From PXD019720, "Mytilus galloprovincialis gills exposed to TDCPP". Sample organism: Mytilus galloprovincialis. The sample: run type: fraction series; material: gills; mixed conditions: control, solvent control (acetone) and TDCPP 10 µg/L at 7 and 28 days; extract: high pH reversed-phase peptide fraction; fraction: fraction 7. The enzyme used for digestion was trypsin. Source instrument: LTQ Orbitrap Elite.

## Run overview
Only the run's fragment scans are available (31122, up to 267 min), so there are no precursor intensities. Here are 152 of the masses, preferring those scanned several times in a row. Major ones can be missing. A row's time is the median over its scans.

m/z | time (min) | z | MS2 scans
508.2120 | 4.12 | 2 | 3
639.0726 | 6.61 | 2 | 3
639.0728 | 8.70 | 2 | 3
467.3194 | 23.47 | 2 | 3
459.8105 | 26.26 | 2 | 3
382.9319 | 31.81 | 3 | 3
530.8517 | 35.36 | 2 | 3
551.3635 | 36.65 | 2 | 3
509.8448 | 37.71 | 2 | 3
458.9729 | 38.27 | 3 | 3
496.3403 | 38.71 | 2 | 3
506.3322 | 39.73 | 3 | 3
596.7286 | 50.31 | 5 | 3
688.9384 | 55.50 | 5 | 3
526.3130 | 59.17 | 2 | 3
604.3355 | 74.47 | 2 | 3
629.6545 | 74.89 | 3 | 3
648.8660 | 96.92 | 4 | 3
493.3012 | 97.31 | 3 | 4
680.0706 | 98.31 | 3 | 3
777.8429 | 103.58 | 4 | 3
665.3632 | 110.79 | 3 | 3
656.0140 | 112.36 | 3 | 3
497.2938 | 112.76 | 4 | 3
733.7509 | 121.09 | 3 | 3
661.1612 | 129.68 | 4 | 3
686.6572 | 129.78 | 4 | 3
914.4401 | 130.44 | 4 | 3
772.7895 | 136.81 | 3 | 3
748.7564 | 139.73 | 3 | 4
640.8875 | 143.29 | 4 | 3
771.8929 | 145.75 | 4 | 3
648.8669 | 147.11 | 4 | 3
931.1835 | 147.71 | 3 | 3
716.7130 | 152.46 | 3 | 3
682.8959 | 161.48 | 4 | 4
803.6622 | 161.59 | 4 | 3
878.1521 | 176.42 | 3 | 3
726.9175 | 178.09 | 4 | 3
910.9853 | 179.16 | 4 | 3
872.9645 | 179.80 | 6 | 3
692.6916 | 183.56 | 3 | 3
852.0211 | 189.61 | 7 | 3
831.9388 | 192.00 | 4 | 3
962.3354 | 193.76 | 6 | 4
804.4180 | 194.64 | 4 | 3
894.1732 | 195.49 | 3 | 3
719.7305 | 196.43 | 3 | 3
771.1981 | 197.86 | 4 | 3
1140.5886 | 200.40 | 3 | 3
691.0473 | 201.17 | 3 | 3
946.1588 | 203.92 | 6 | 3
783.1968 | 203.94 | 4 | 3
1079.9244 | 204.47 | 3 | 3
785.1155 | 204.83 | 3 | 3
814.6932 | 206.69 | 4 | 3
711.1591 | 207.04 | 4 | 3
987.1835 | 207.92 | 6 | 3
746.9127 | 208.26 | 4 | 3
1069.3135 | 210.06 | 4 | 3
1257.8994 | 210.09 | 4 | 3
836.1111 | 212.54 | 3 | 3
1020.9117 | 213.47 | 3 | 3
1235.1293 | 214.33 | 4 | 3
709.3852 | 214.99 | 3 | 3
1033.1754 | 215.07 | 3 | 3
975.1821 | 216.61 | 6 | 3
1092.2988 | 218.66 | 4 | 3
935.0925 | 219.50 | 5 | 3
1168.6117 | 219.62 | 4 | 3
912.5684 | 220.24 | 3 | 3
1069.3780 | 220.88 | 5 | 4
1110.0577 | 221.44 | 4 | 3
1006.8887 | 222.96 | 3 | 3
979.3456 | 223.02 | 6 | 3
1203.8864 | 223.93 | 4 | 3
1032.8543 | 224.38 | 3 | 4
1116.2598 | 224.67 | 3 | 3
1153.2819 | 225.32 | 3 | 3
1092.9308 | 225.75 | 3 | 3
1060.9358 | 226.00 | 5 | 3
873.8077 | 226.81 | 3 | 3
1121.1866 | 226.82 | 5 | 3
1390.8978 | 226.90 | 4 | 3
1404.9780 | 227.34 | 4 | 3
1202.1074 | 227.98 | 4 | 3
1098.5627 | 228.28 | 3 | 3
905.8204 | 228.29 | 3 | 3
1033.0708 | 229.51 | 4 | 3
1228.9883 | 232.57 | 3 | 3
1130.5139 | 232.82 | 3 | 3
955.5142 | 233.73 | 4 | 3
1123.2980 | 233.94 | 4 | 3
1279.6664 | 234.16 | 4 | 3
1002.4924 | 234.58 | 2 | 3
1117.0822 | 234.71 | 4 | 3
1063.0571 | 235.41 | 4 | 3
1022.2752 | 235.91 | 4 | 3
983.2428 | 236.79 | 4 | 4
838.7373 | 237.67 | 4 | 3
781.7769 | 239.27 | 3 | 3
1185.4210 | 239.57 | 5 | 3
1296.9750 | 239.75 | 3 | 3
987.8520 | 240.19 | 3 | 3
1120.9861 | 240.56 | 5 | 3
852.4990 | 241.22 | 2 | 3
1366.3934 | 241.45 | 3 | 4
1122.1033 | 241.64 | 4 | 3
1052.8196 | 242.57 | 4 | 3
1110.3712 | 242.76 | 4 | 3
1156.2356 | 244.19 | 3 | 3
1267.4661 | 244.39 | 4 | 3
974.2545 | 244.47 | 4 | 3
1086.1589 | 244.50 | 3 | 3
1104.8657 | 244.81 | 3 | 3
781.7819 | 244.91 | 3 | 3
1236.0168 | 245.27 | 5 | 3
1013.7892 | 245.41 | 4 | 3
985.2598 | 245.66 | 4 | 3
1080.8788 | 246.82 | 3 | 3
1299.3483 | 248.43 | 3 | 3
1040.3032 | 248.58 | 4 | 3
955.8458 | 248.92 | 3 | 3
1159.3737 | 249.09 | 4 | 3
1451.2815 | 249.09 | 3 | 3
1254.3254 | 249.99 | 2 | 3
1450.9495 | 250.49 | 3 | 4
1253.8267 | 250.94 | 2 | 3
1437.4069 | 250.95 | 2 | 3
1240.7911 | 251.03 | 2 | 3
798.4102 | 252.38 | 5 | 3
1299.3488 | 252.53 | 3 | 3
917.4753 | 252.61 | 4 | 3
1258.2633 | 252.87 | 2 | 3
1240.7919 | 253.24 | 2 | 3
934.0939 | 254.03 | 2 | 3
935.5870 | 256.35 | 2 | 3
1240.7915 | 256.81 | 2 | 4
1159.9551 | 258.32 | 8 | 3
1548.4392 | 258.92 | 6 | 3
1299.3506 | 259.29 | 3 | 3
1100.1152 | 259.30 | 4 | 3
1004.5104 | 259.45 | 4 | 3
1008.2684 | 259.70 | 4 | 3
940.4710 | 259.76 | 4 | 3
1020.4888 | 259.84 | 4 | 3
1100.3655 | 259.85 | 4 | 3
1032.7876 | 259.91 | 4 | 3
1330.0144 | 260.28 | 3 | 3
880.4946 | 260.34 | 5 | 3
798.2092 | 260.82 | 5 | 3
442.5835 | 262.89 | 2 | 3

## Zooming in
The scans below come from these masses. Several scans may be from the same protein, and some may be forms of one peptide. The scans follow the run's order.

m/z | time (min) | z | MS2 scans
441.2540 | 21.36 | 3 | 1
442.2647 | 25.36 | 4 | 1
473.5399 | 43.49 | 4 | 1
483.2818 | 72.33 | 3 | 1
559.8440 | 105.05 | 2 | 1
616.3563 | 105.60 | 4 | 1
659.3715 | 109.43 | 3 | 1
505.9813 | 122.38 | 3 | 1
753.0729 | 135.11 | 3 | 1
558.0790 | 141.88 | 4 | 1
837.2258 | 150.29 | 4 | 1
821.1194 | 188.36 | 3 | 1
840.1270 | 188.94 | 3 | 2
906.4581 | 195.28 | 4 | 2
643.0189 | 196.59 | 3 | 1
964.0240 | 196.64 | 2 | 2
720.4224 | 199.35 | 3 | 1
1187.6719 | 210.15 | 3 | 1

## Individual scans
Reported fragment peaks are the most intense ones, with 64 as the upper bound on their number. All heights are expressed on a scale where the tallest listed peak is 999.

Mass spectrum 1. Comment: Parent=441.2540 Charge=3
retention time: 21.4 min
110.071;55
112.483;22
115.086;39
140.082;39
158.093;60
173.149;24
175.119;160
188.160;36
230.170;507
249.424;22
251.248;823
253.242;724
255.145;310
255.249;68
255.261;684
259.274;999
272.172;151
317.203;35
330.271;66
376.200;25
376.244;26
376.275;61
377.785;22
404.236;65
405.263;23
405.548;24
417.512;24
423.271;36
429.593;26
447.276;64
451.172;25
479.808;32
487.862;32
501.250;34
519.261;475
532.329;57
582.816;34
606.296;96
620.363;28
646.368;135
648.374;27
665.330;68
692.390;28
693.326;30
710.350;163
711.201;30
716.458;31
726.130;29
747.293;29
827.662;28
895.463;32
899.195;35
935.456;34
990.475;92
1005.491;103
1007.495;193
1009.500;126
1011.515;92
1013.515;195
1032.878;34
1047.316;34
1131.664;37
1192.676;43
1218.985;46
Peak assignments:
ion	m/z
y1	175.12
y2	272.17
y4	716.46
b1	317.20
b2	404.24
b3	519.26
b4	606.30
b5	693.33
y1-NH3	158.09
y2-NH3	255.15
b3-H2O	501.25
a5	665.33
intact tag	230.17
Leading candidate: (tmt)-SSDSSK(tmt)PR
How sure: almost certain, 99%
Alternative assignments: none in contention
From: Major vault protein (MGAL_10B062589, A0A8B6C847)

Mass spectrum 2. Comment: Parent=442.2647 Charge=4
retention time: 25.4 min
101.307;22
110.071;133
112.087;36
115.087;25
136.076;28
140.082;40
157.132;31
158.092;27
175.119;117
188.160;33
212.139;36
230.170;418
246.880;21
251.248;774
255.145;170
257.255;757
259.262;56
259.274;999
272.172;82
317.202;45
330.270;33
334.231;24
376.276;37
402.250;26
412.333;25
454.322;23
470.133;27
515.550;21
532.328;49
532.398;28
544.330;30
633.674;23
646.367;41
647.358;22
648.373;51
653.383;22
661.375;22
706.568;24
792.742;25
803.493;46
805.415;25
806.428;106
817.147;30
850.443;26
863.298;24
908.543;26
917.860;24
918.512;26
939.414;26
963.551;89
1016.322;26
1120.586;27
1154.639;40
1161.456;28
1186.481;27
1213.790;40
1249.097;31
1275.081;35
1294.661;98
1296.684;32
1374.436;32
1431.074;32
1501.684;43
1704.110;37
Against scan 1, the neutral mass is about 444.29 Da heavier. Shared peaks include that scan's b1, y1 and y2. Shifted by that mass: that scan's b3 to 963.55 (b5 here).
Peak assignments:
ion	m/z
y1	175.12
y2	272.17
y5	803.49
y5++	402.25
y6	918.51
b1	317.20
b5	963.55
y1-NH3	158.09
y2-NH3	255.15
b7-NH3	1120.59
immonium R-NH3	112.09
intact tag	230.17
Leading candidate: (tmt)-SK(tmt)SSDSSK(tmt)PR
How sure: highly likely, 90%
Alternative assignments: none in contention
From: Major vault protein (MGAL_10B062589, A0A8B6C847)

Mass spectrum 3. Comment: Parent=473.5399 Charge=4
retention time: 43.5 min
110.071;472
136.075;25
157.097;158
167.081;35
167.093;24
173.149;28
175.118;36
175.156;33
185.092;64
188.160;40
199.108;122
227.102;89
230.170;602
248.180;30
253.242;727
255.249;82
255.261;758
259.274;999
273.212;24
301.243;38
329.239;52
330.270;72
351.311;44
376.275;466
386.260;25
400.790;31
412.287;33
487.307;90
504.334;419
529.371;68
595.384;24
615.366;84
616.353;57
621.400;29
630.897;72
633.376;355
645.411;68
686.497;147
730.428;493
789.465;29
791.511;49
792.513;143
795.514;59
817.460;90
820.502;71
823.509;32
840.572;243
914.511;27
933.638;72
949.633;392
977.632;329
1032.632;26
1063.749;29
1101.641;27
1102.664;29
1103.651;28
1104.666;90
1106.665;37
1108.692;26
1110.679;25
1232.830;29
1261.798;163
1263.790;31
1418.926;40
Peak assignments:
ion	m/z
y1	376.28
y2	504.33
y3	633.38
y4	730.43
y5	817.46
y6	914.51
b1	329.24
b2	686.50
b4	840.57
b5	977.63
y2-NH3	487.31
y3-H2O	615.37
y3-NH3	616.35
a1	301.24
a5	949.63
immonium H	110.07
intact tag	230.17
Leading candidate: (tmt)-VK(tmt)PGHPSPEQK(tmt)
How sure: almost certain, 99%
Alternative assignments: none in contention
From: F-box protein 16 (MGAL_10B044427, A0A8B6E1B1)

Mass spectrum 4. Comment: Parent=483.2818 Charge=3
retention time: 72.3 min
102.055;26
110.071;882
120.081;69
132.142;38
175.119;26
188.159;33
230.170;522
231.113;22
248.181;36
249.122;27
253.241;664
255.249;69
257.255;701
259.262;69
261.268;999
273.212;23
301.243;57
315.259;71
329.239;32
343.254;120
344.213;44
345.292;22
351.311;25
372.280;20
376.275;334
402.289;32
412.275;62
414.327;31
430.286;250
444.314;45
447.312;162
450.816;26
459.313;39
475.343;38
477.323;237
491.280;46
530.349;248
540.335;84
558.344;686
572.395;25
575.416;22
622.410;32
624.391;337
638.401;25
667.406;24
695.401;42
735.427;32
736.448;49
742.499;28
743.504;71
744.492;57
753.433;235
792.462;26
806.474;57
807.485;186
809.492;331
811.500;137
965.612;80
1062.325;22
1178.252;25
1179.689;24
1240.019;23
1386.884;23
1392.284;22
Peak assignments:
ion	m/z
y1	376.28
y2	477.32
y3	624.39
y4	753.43
b1	343.25
b2	430.29
b3	558.34
b4	695.40
y2-H2O	459.31
y4-H2O	735.43
b2-H2O	412.28
b3-H2O	540.34
a1	315.26
a2	402.29
a3	530.35
a4	667.41
internal FT-H2O	231.11
internal FT	249.12
immonium E	102.06
immonium H	110.07
immonium F	120.08
intact tag	230.17
Leading candidate: (tmt)-ISQHEFTK(tmt)
How sure: almost certain, 99%
Alternative assignments: none in contention
From: SMP-30/Gluconolactonase/LRE-like region domain-containing protein (MGAL_10B031024, A0A8B6E582)

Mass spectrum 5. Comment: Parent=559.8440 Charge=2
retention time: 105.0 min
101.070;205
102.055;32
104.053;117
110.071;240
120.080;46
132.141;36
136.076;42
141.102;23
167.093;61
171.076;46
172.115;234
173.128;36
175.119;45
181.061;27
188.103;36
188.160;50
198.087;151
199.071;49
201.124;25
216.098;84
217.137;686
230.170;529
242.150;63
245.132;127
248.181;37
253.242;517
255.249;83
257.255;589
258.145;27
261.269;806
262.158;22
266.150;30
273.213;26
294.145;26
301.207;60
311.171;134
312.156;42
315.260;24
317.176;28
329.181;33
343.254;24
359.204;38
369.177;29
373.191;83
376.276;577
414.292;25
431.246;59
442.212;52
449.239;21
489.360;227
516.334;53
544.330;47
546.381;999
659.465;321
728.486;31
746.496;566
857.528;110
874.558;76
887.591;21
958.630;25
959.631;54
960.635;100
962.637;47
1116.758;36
Peak assignments:
ion	m/z
y1	376.28
y2	489.36
y3	546.38
y4	659.47
y5	746.50
y6	874.56
b2	245.13
b3	373.19
y5-H2O	728.49
y6-NH3	857.53
b4-H2O	442.21
a2	217.14
internal SL-CO	173.13
internal QS-CO	188.10
internal QS-H2O	198.09
internal SL	201.12
internal QS	216.10
internal LQ	242.15
internal SLG	258.15
internal LQS-H2O	311.17
internal LQS	329.18
immonium Q	101.07
immonium M	104.05
intact tag	230.17
Leading candidate: MLQSLGLK(tmt)
How sure: almost certain, 99%
Alternative assignments: none in contention
From: Major vault protein (MGAL_10B062589, A0A8B6C847)

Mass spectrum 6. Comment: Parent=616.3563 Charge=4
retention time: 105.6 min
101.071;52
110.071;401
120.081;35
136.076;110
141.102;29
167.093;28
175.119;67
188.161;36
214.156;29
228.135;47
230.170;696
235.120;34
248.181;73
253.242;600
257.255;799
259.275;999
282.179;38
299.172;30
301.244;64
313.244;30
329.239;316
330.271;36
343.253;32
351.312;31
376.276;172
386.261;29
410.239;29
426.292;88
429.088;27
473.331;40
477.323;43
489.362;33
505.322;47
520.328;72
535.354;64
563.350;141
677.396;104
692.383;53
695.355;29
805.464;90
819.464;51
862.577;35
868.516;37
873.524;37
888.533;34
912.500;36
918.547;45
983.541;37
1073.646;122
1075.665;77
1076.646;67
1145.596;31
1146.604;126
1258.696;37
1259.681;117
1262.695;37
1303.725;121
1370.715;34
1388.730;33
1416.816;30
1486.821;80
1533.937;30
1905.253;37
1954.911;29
Peak assignments:
ion	m/z
y1	376.28
y2	505.32
y3	862.58
y6	1303.73
y7	1416.82
b1	329.24
b2	426.29
b3	563.35
b3++	282.18
b4	677.40
b6	819.46
b6++	410.24
a1	301.24
a3	535.35
internal AVQ	299.17
immonium Q	101.07
immonium H	110.07
immonium Y	136.08
intact tag	230.17
Leading candidate: (tmt)-VPHNAAVQIYDYK(tmt)EK(tmt)
How sure: almost certain, 99%
Alternative assignments: none in contention
From: Major vault protein (MGAL_10B062589, A0A8B6C847)

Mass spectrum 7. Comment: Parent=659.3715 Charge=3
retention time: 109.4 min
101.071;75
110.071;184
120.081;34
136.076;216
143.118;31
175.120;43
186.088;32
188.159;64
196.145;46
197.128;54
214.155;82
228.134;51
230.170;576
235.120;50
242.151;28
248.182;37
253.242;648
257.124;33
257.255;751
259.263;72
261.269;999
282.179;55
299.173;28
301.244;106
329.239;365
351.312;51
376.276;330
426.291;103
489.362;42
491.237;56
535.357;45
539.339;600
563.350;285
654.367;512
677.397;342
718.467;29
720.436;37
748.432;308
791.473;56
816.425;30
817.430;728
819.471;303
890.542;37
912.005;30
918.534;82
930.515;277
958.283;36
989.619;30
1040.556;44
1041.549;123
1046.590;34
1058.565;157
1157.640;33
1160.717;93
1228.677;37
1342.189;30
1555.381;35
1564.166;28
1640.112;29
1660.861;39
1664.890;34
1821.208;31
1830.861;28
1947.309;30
Compared with scan 6, this peptide measures about 486.30 Da lighter. Recurring here: scan 6's b1, b2, b3, b3++, b4, b6 and y1. Shifted by that mass: scan 6's y6 to 817.43 (y4 here), y7 to 930.52 (y5 here).
Peak assignments:
ion	m/z
y1	376.28
y2	539.34
y3	654.37
y4	817.43
y5	930.52
y6	1058.57
y7	1157.64
y8	1228.68
b1	329.24
b2	426.29
b3	563.35
b3++	282.18
b4	677.40
b5	748.43
b6	819.47
b7	918.53
b8	1046.59
y6-H2O	1040.56
y6-NH3	1041.55
a1	301.24
a3	535.36
a5	720.44
a6	791.47
a7	890.54
internal NA	186.09
internal QI-CO	214.16
internal VQ	228.13
internal PH	235.12
internal QI	242.15
internal NAA	257.12
internal AVQ	299.17
internal PHNAA	491.24
immonium Q	101.07
immonium H	110.07
immonium Y	136.08
intact tag	230.17
Leading candidate: (tmt)-VPHNAAVQIYDYK(tmt)
How sure: almost certain, 99%
Alternative assignments: none in contention
From: Major vault protein (MGAL_10B062589, A0A8B6C847)

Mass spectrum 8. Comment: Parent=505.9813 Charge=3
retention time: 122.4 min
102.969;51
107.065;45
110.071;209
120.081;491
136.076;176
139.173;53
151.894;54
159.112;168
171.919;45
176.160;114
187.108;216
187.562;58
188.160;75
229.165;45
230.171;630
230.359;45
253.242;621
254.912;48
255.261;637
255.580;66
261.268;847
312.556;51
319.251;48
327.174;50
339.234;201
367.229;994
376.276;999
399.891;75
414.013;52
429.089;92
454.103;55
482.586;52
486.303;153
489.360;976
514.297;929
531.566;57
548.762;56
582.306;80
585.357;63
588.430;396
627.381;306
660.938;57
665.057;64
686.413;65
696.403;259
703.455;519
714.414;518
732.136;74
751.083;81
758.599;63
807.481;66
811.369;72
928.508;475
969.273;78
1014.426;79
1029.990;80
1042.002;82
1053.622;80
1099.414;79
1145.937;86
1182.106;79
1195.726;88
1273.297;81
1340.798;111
Peak assignments:
ion	m/z
y1	376.28
y2	489.36
y3	588.43
y4	703.46
b1	367.23
b2	514.30
b3	627.38
b4	714.41
b6	928.51
b4-H2O	696.40
a1	339.23
a2	486.30
internal SV-CO	159.11
internal SV	187.11
immonium H	110.07
immonium F	120.08
intact tag	230.17
Leading candidate: (tmt)-HFLSVDVIK(tmt)
How sure: almost certain, 99%
Alternative assignments: none in contention
From: Beta-hexosaminidase (MGAL_10B046843, A0A8B6FAD1)

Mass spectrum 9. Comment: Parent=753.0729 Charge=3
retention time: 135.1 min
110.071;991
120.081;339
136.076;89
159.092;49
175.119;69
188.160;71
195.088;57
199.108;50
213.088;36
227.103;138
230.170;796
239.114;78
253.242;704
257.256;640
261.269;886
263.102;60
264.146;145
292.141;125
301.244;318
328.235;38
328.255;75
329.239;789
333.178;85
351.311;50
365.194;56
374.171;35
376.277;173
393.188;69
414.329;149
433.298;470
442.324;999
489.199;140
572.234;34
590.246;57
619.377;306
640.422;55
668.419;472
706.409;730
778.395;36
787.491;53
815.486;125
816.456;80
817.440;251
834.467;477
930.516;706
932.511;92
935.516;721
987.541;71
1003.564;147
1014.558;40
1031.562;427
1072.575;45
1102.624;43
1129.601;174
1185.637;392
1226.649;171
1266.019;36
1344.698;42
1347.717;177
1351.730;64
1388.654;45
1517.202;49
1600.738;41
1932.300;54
Peak assignments:
ion	m/z
y1	376.28
y2	433.30
y3	619.38
y4	706.41
y5	834.47
y6	935.52
y7	1072.58
y8	1129.60
y9	1226.65
b1	329.24
b2	442.32
b4	668.42
b5	815.49
b6	930.52
b7	1031.56
b9	1185.64
y5-H2O	816.46
y5-NH3	817.44
a1	301.24
a2	414.33
a4	640.42
a5	787.49
a7	1003.56
internal GH	195.09
internal TP	199.11
internal PE	227.10
internal HT	239.11
internal FD	263.10
internal PGH	292.14
internal PEF	374.17
internal TPGH	393.19
internal PEFD	489.20
internal PEFDT	590.25
immonium H	110.07
immonium F	120.08
immonium W	159.09
intact tag	230.17
Leading candidate: (tmt)-VIPEFDTPGHTQSWGK(tmt)
How sure: almost certain, 99%
Alternative assignments: none in contention
From: Beta-hexosaminidase (MGAL_10B046843, A0A8B6FAD1)

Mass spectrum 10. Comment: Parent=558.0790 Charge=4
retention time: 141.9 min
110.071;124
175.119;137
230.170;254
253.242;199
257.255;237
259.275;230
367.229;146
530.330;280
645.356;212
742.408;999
Peak assignments:
ion	m/z
y1	175.12
y4	530.33
y5	645.36
y6	742.41
b1	367.23
immonium H	110.07
intact tag	230.17
Leading candidate: (tmt)-HLSNLRPEIVVPDLLER
How sure: highly likely, 90%
Alternative assignments: none in contention
From: Proteasome activator subunit 4 (MGAL_10B050625, A0A8B6DN62)

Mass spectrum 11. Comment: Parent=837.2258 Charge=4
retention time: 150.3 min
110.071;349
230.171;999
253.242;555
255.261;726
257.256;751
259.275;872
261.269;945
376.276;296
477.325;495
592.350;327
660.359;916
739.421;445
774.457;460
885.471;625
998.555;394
Peak assignments:
ion	m/z
y1	376.28
y2	477.33
y3	592.35
y4	739.42
b3	660.36
b5	885.47
b6	998.56
immonium H	110.07
intact tag	230.17
Leading candidate: (ac)-MEK(tmt)PQIISHVQK(tmt)PVNYTLFDTK(tmt)
How sure: highly likely, 90%
Alternative assignments: none in contention
From: Dynein axonemal assembly factor 10 (MGAL_10B026112, A0A8B6D802)

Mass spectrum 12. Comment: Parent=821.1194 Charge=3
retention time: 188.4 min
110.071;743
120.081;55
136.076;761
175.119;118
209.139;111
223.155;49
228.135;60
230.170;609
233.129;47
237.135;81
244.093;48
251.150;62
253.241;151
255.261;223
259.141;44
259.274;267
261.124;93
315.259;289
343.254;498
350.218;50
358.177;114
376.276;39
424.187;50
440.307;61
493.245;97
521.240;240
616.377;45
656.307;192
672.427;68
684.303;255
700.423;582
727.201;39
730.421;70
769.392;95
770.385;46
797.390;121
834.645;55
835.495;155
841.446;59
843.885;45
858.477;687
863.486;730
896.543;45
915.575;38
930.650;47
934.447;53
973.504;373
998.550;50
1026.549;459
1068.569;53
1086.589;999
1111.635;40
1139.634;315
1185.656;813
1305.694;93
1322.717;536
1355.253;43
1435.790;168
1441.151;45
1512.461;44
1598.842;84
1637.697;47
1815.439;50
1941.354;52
Peak assignments:
ion	m/z
y1	175.12
y5	616.38
y6	730.42
y7	858.48
y8	973.50
y9	1086.59
y10	1185.66
y11	1322.72
y12	1435.79
b1	343.25
b2	440.31
b4	700.42
b5	863.49
b6	1026.55
b7	1139.63
y2-NH3	259.14
y7-NH3	841.45
y9-H2O	1068.57
y11-NH3	1305.69
a1	315.26
a4	672.43
a5	835.50
a6	998.55
a7	1111.64
internal HV-CO	209.14
internal LH-CO	223.16
internal NL	228.14
internal PY-CO	233.13
internal HV	237.14
internal DQ	244.09
internal LH	251.15
internal PY	261.12
internal LHV	350.22
internal PPY	358.18
internal PYY	424.19
internal PPYY	521.24
internal PPYYY	684.30
internal PPYYYL	797.39
immonium H	110.07
immonium Y	136.08
intact tag	230.17
Leading candidate: (tmt)-IPPYYYLHVLDQNLNITR
How sure: almost certain, 99%
Alternative assignments: none in contention
From: Major vault protein (MGAL_10B062589, A0A8B6C847)

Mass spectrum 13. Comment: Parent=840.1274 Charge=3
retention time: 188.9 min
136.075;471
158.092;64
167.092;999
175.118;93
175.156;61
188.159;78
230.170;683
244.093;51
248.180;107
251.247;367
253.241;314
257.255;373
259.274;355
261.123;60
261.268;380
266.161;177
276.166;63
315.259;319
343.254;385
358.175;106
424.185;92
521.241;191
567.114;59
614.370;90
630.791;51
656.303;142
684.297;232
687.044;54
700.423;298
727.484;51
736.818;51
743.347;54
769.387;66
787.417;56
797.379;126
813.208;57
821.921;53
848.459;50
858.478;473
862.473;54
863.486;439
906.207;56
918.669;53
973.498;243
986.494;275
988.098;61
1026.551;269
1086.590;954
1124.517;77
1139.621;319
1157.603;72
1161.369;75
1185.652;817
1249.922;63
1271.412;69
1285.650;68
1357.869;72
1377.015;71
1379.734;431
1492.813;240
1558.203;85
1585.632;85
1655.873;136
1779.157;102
Against scan 12, this peptide measures about 57.02 Da heavier. The peaks in common include that scan's b5, b6, b7, y1, y7, y8, y9 and y10. Shifted by that mass: that scan's y11 to 1379.73, y12 to 1492.81.
Peak assignments:
ion	m/z
y1	175.12
y2	276.17
y7	858.48
y8	973.50
y9	1086.59
y10	1185.65
y11	1379.73
y12	1492.81
y13	1655.87
b1	343.25
b4	700.42
b5	863.49
b6	1026.55
b7	1139.62
y1-NH3	158.09
a1	315.26
internal DQ	244.09
internal PY	261.12
internal PPY	358.18
internal PYY	424.19
internal PPYY	521.24
internal PPYYY	684.30
internal PPYYYL	797.38
immonium Y	136.08
intact tag	230.17
Leading candidate: (tmt)-IPPYYYLH(cam)VLDQNLNITR
How sure: highly likely, 90%
Alternative assignments: none in contention
From: Major vault protein (MGAL_10B062589, A0A8B6C847)

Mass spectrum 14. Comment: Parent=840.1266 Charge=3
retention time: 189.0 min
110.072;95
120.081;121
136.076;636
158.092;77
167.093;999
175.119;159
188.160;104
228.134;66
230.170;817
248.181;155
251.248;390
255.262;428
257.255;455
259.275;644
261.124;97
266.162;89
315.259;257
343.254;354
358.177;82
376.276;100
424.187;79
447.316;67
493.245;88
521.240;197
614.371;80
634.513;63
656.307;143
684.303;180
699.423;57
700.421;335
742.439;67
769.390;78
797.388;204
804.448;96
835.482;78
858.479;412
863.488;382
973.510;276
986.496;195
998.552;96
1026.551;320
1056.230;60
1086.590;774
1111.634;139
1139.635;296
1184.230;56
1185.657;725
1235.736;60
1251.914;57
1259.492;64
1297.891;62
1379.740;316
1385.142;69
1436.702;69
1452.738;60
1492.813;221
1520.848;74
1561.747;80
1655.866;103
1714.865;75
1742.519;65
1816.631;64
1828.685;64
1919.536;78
The same precursor as scan 13 and at about the same time. Recurring here: scan 13's b7, y1, y7, y8, y9, y10, y11 and y12.
Peak assignments:
ion	m/z
y1	175.12
y7	858.48
y8	973.51
y9	1086.59
y10	1185.66
y11	1379.74
y12	1492.81
b1	343.25
b4	700.42
b5	863.49
b6	1026.55
b7	1139.64
y1-NH3	158.09
a1	315.26
a6	998.55
a7	1111.63
internal NL	228.13
internal PY	261.12
internal PPY	358.18
internal PYY	424.19
internal PPYY	521.24
internal PPYYY	684.30
internal PPYYYL	797.39
immonium H	110.07
immonium Y	136.08
intact tag	230.17
Leading candidate: (tmt)-IPPYYYLH(cam)VLDQNLNITR
How sure: highly likely, 90%
Alternative assignments: none in contention
From: Major vault protein (MGAL_10B062589, A0A8B6C847)

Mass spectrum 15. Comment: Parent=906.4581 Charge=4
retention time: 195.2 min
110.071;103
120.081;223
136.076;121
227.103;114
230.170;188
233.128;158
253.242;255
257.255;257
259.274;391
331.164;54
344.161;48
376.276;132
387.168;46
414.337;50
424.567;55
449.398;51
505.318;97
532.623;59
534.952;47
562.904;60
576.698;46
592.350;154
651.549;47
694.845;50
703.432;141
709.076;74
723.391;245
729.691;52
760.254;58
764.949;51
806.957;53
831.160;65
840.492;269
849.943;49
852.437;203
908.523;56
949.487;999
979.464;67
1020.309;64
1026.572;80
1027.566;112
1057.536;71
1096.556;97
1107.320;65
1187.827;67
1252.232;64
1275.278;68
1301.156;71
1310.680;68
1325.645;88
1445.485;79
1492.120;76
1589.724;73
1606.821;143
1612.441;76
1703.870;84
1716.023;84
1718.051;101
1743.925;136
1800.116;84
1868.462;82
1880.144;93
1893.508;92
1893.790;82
Peak assignments:
ion	m/z
y1	376.28
y2	505.32
y3	592.35
y4	723.39
y5	852.44
y6	949.49
y7	1096.56
b4	703.43
b5	840.49
b6	1026.57
internal TSAA	331.16
immonium H	110.07
immonium F	120.08
immonium Y	136.08
intact tag	230.17
Leading candidate: (tmt)-FNVLHWHIVDDPSFPYTSAAFPEMSEK(tmt)
How sure: highly likely, 90%
Alternative assignments: none in contention
From: Beta-hexosaminidase (MGAL_10B046843, A0A8B6FAD1)

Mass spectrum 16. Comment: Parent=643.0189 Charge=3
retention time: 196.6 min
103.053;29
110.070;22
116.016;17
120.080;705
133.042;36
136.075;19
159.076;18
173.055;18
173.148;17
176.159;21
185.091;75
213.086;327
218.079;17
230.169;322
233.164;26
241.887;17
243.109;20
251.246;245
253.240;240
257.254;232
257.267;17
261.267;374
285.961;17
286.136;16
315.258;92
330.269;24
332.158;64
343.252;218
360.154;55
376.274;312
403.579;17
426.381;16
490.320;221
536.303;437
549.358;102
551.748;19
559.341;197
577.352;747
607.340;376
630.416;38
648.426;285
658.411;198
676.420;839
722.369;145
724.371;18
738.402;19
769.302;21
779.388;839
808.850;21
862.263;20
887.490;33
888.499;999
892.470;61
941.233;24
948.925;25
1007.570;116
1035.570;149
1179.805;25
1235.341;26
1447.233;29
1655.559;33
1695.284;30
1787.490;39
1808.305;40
Peak assignments:
ion	m/z
y1	376.27
y2	536.30
y3	607.34
y4	722.37
y5	779.39
y6	892.47
b1	343.25
b2	490.32
b3	577.35
b4	676.42
b6	888.50
b7	1035.57
b3-H2O	559.34
b4-H2O	658.41
a1	315.26
a3	549.36
a4	648.43
a7	1007.57
internal GD	173.06
internal PD-CO	185.09
internal PD	213.09
internal IGD	286.14
internal PDF	360.15
immonium F	120.08
immonium C(cam)	133.04
intact tag	230.17
Leading candidate: (tmt)-IFSVPDFIGDAC(cam)K(tmt)
How sure: almost certain, 99%
Alternative assignments: none in contention
From: a variant or close relative of Major vault protein (MGAL_10B062589, A0A8B6C847)

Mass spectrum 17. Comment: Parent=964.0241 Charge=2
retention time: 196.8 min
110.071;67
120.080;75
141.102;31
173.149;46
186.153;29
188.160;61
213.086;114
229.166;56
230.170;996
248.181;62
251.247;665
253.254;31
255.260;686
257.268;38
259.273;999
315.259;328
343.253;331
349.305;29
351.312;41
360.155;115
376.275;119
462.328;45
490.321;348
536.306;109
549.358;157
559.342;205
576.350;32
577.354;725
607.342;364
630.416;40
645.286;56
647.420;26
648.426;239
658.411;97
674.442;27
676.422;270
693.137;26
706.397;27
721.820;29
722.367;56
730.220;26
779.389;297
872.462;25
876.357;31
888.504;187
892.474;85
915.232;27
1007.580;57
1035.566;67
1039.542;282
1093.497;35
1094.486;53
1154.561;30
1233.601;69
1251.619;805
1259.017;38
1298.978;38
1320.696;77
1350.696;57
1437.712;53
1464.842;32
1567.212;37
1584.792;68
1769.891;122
Same neutral mass as scan 16, at another charge and at about the same time. Recurring here: scan 16's b6, b7, y1, y2, y3, y4, y5 and y6.
Peak assignments:
ion	m/z
y1	376.28
y2	536.31
y3	607.34
y4	722.37
y5	779.39
y6	892.47
y7	1039.54
y8	1154.56
y9	1251.62
y10	1350.70
y11	1437.71
y12	1584.79
b1	343.25
b2	490.32
b3	577.35
b4	676.42
b6	888.50
b7	1035.57
b10	1320.70
y9-H2O	1233.60
b3-H2O	559.34
b4-H2O	658.41
a1	315.26
a2	462.33
a3	549.36
a4	648.43
a7	1007.58
internal PD	213.09
internal PDF	360.16
internal PDFIGD	645.29
immonium F	120.08
intact tag	230.17
Leading candidate: (tmt)-IFSVPDFIGDAC(cam)K(tmt)
How sure: almost certain, 99%
Alternative assignments: none in contention
From: a variant or close relative of Major vault protein (MGAL_10B062589, A0A8B6C847)

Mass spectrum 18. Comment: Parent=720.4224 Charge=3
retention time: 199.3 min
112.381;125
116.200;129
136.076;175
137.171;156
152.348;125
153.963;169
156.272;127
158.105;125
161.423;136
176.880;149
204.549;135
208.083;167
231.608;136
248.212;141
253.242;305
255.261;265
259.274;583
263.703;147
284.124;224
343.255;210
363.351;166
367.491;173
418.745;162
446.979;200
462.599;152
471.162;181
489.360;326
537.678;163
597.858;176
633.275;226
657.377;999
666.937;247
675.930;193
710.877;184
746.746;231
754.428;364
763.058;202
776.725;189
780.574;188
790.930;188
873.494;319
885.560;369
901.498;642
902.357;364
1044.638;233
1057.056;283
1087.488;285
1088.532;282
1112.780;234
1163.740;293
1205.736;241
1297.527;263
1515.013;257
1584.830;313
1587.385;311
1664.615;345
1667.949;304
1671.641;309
Peak assignments:
ion	m/z
y2	489.36
y6	885.56
y13++	873.49
b1	343.26
b4	657.38
b5	754.43
b6	901.50
internal PGE	284.12
immonium Y	136.08
Leading candidate: (tmt)-LAQDPFPLYPGEILK(tmt)
How sure: almost certain, 99%
Alternative assignments: none in contention
From: Major vault protein (MGAL_10B062589, A0A8B6C847)

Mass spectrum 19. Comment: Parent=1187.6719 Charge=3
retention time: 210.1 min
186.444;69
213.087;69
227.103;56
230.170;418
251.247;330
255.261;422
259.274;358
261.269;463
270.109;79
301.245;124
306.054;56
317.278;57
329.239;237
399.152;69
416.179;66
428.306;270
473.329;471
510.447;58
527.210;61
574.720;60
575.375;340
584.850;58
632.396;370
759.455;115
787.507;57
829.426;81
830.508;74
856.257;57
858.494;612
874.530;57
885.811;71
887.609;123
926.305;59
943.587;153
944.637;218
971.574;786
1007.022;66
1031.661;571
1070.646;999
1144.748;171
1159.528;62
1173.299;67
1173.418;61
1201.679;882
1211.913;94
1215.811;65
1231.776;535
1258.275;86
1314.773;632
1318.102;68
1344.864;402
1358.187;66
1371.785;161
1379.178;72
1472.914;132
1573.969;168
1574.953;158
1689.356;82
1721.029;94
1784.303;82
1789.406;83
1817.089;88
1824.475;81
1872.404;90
Peak assignments:
ion	m/z
y2	473.33
y4	887.61
y5	944.64
y6	1031.66
y7	1144.75
y8	1231.78
y9	1344.86
y10	1472.91
y11	1573.97
y12	1721.03
b1	329.24
b2	428.31
b3	575.38
b4	632.40
b6	858.49
b7	971.57
b8	1070.65
b9	1201.68
b10	1314.77
b11	1371.79
a1	301.25
a7	943.59
internal PD	213.09
internal PE	227.10
internal GPD	270.11
internal GPDE	399.15
intact tag	230.17
Leading candidate: (tmt)-VVFGPELVMLGPDEQFTQLSLSGGK(tmt)PK(tmt)
How sure: almost certain, 99%
Alternative assignments: none in contention
From: Major vault protein (MGAL_10B062589, A0A8B6C847)

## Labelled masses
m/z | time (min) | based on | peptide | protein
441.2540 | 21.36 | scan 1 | (tmt)-SSDSSK(tmt)PR | Major vault protein (A0A8B6C847)
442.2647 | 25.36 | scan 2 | (tmt)-SK(tmt)SSDSSK(tmt)PR | Major vault protein (A0A8B6C847)
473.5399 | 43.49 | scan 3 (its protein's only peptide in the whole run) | (tmt)-VK(tmt)PGHPSPEQK(tmt) | F-box protein 16 (A0A8B6E1B1) (rests on one peptide)
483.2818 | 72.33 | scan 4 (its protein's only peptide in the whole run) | (tmt)-ISQHEFTK(tmt) | SMP-30/Gluconolactonase/LRE-like region domain-containing protein (A0A8B6E582) (rests on one peptide)
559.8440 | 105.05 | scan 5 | MLQSLGLK(tmt) | Major vault protein (A0A8B6C847)
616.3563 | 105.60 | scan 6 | (tmt)-VPHNAAVQIYDYK(tmt)EK(tmt) | Major vault protein (A0A8B6C847)
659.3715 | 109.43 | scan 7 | (tmt)-VPHNAAVQIYDYK(tmt) | Major vault protein (A0A8B6C847)
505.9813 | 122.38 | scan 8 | (tmt)-HFLSVDVIK(tmt) | Beta-hexosaminidase (A0A8B6FAD1)
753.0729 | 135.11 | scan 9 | (tmt)-VIPEFDTPGHTQSWGK(tmt) | Beta-hexosaminidase (A0A8B6FAD1)
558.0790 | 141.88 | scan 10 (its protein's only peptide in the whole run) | (tmt)-HLSNLRPEIVVPDLLER | Proteasome activator subunit 4 (A0A8B6DN62) (rests on one peptide)
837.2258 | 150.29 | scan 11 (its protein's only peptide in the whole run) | (ac)-MEK(tmt)PQIISHVQK(tmt)PVNYTLFDTK(tmt) | Dynein axonemal assembly factor 10 (A0A8B6D802) (rests on one peptide)
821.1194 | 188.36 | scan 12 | (tmt)-IPPYYYLHVLDQNLNITR | Major vault protein (A0A8B6C847)
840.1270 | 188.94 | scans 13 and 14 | (tmt)-IPPYYYLH(cam)VLDQNLNITR | Major vault protein (A0A8B6C847)
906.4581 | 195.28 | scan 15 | (tmt)-FNVLHWHIVDDPSFPYTSAAFPEMSEK(tmt) | Beta-hexosaminidase (A0A8B6FAD1)
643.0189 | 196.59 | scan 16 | (tmt)-IFSVPDFIGDAC(cam)K(tmt) | a variant or close relative of Major vault protein (A0A8B6C847)
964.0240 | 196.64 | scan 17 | (tmt)-IFSVPDFIGDAC(cam)K(tmt) | a variant or close relative of Major vault protein (A0A8B6C847)
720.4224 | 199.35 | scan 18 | (tmt)-LAQDPFPLYPGEILK(tmt) | Major vault protein (A0A8B6C847)
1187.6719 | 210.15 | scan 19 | (tmt)-VVFGPELVMLGPDEQFTQLSLSGGK(tmt)PK(tmt) | Major vault protein (A0A8B6C847)

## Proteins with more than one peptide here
- Scans 1, 2, 5, 6, 7, 12, 13, 14, 16, 17, 18 and 19: 9 peptides of Major vault protein (MGAL_10B062589, A0A8B6C847) or of its close relatives.
- Scans 8, 9 and 15: 3 peptides of Beta-hexosaminidase (MGAL_10B046843, A0A8B6FAD1). These scans cover residues 197-205, 216-242 and 271-286 of its 545 residues.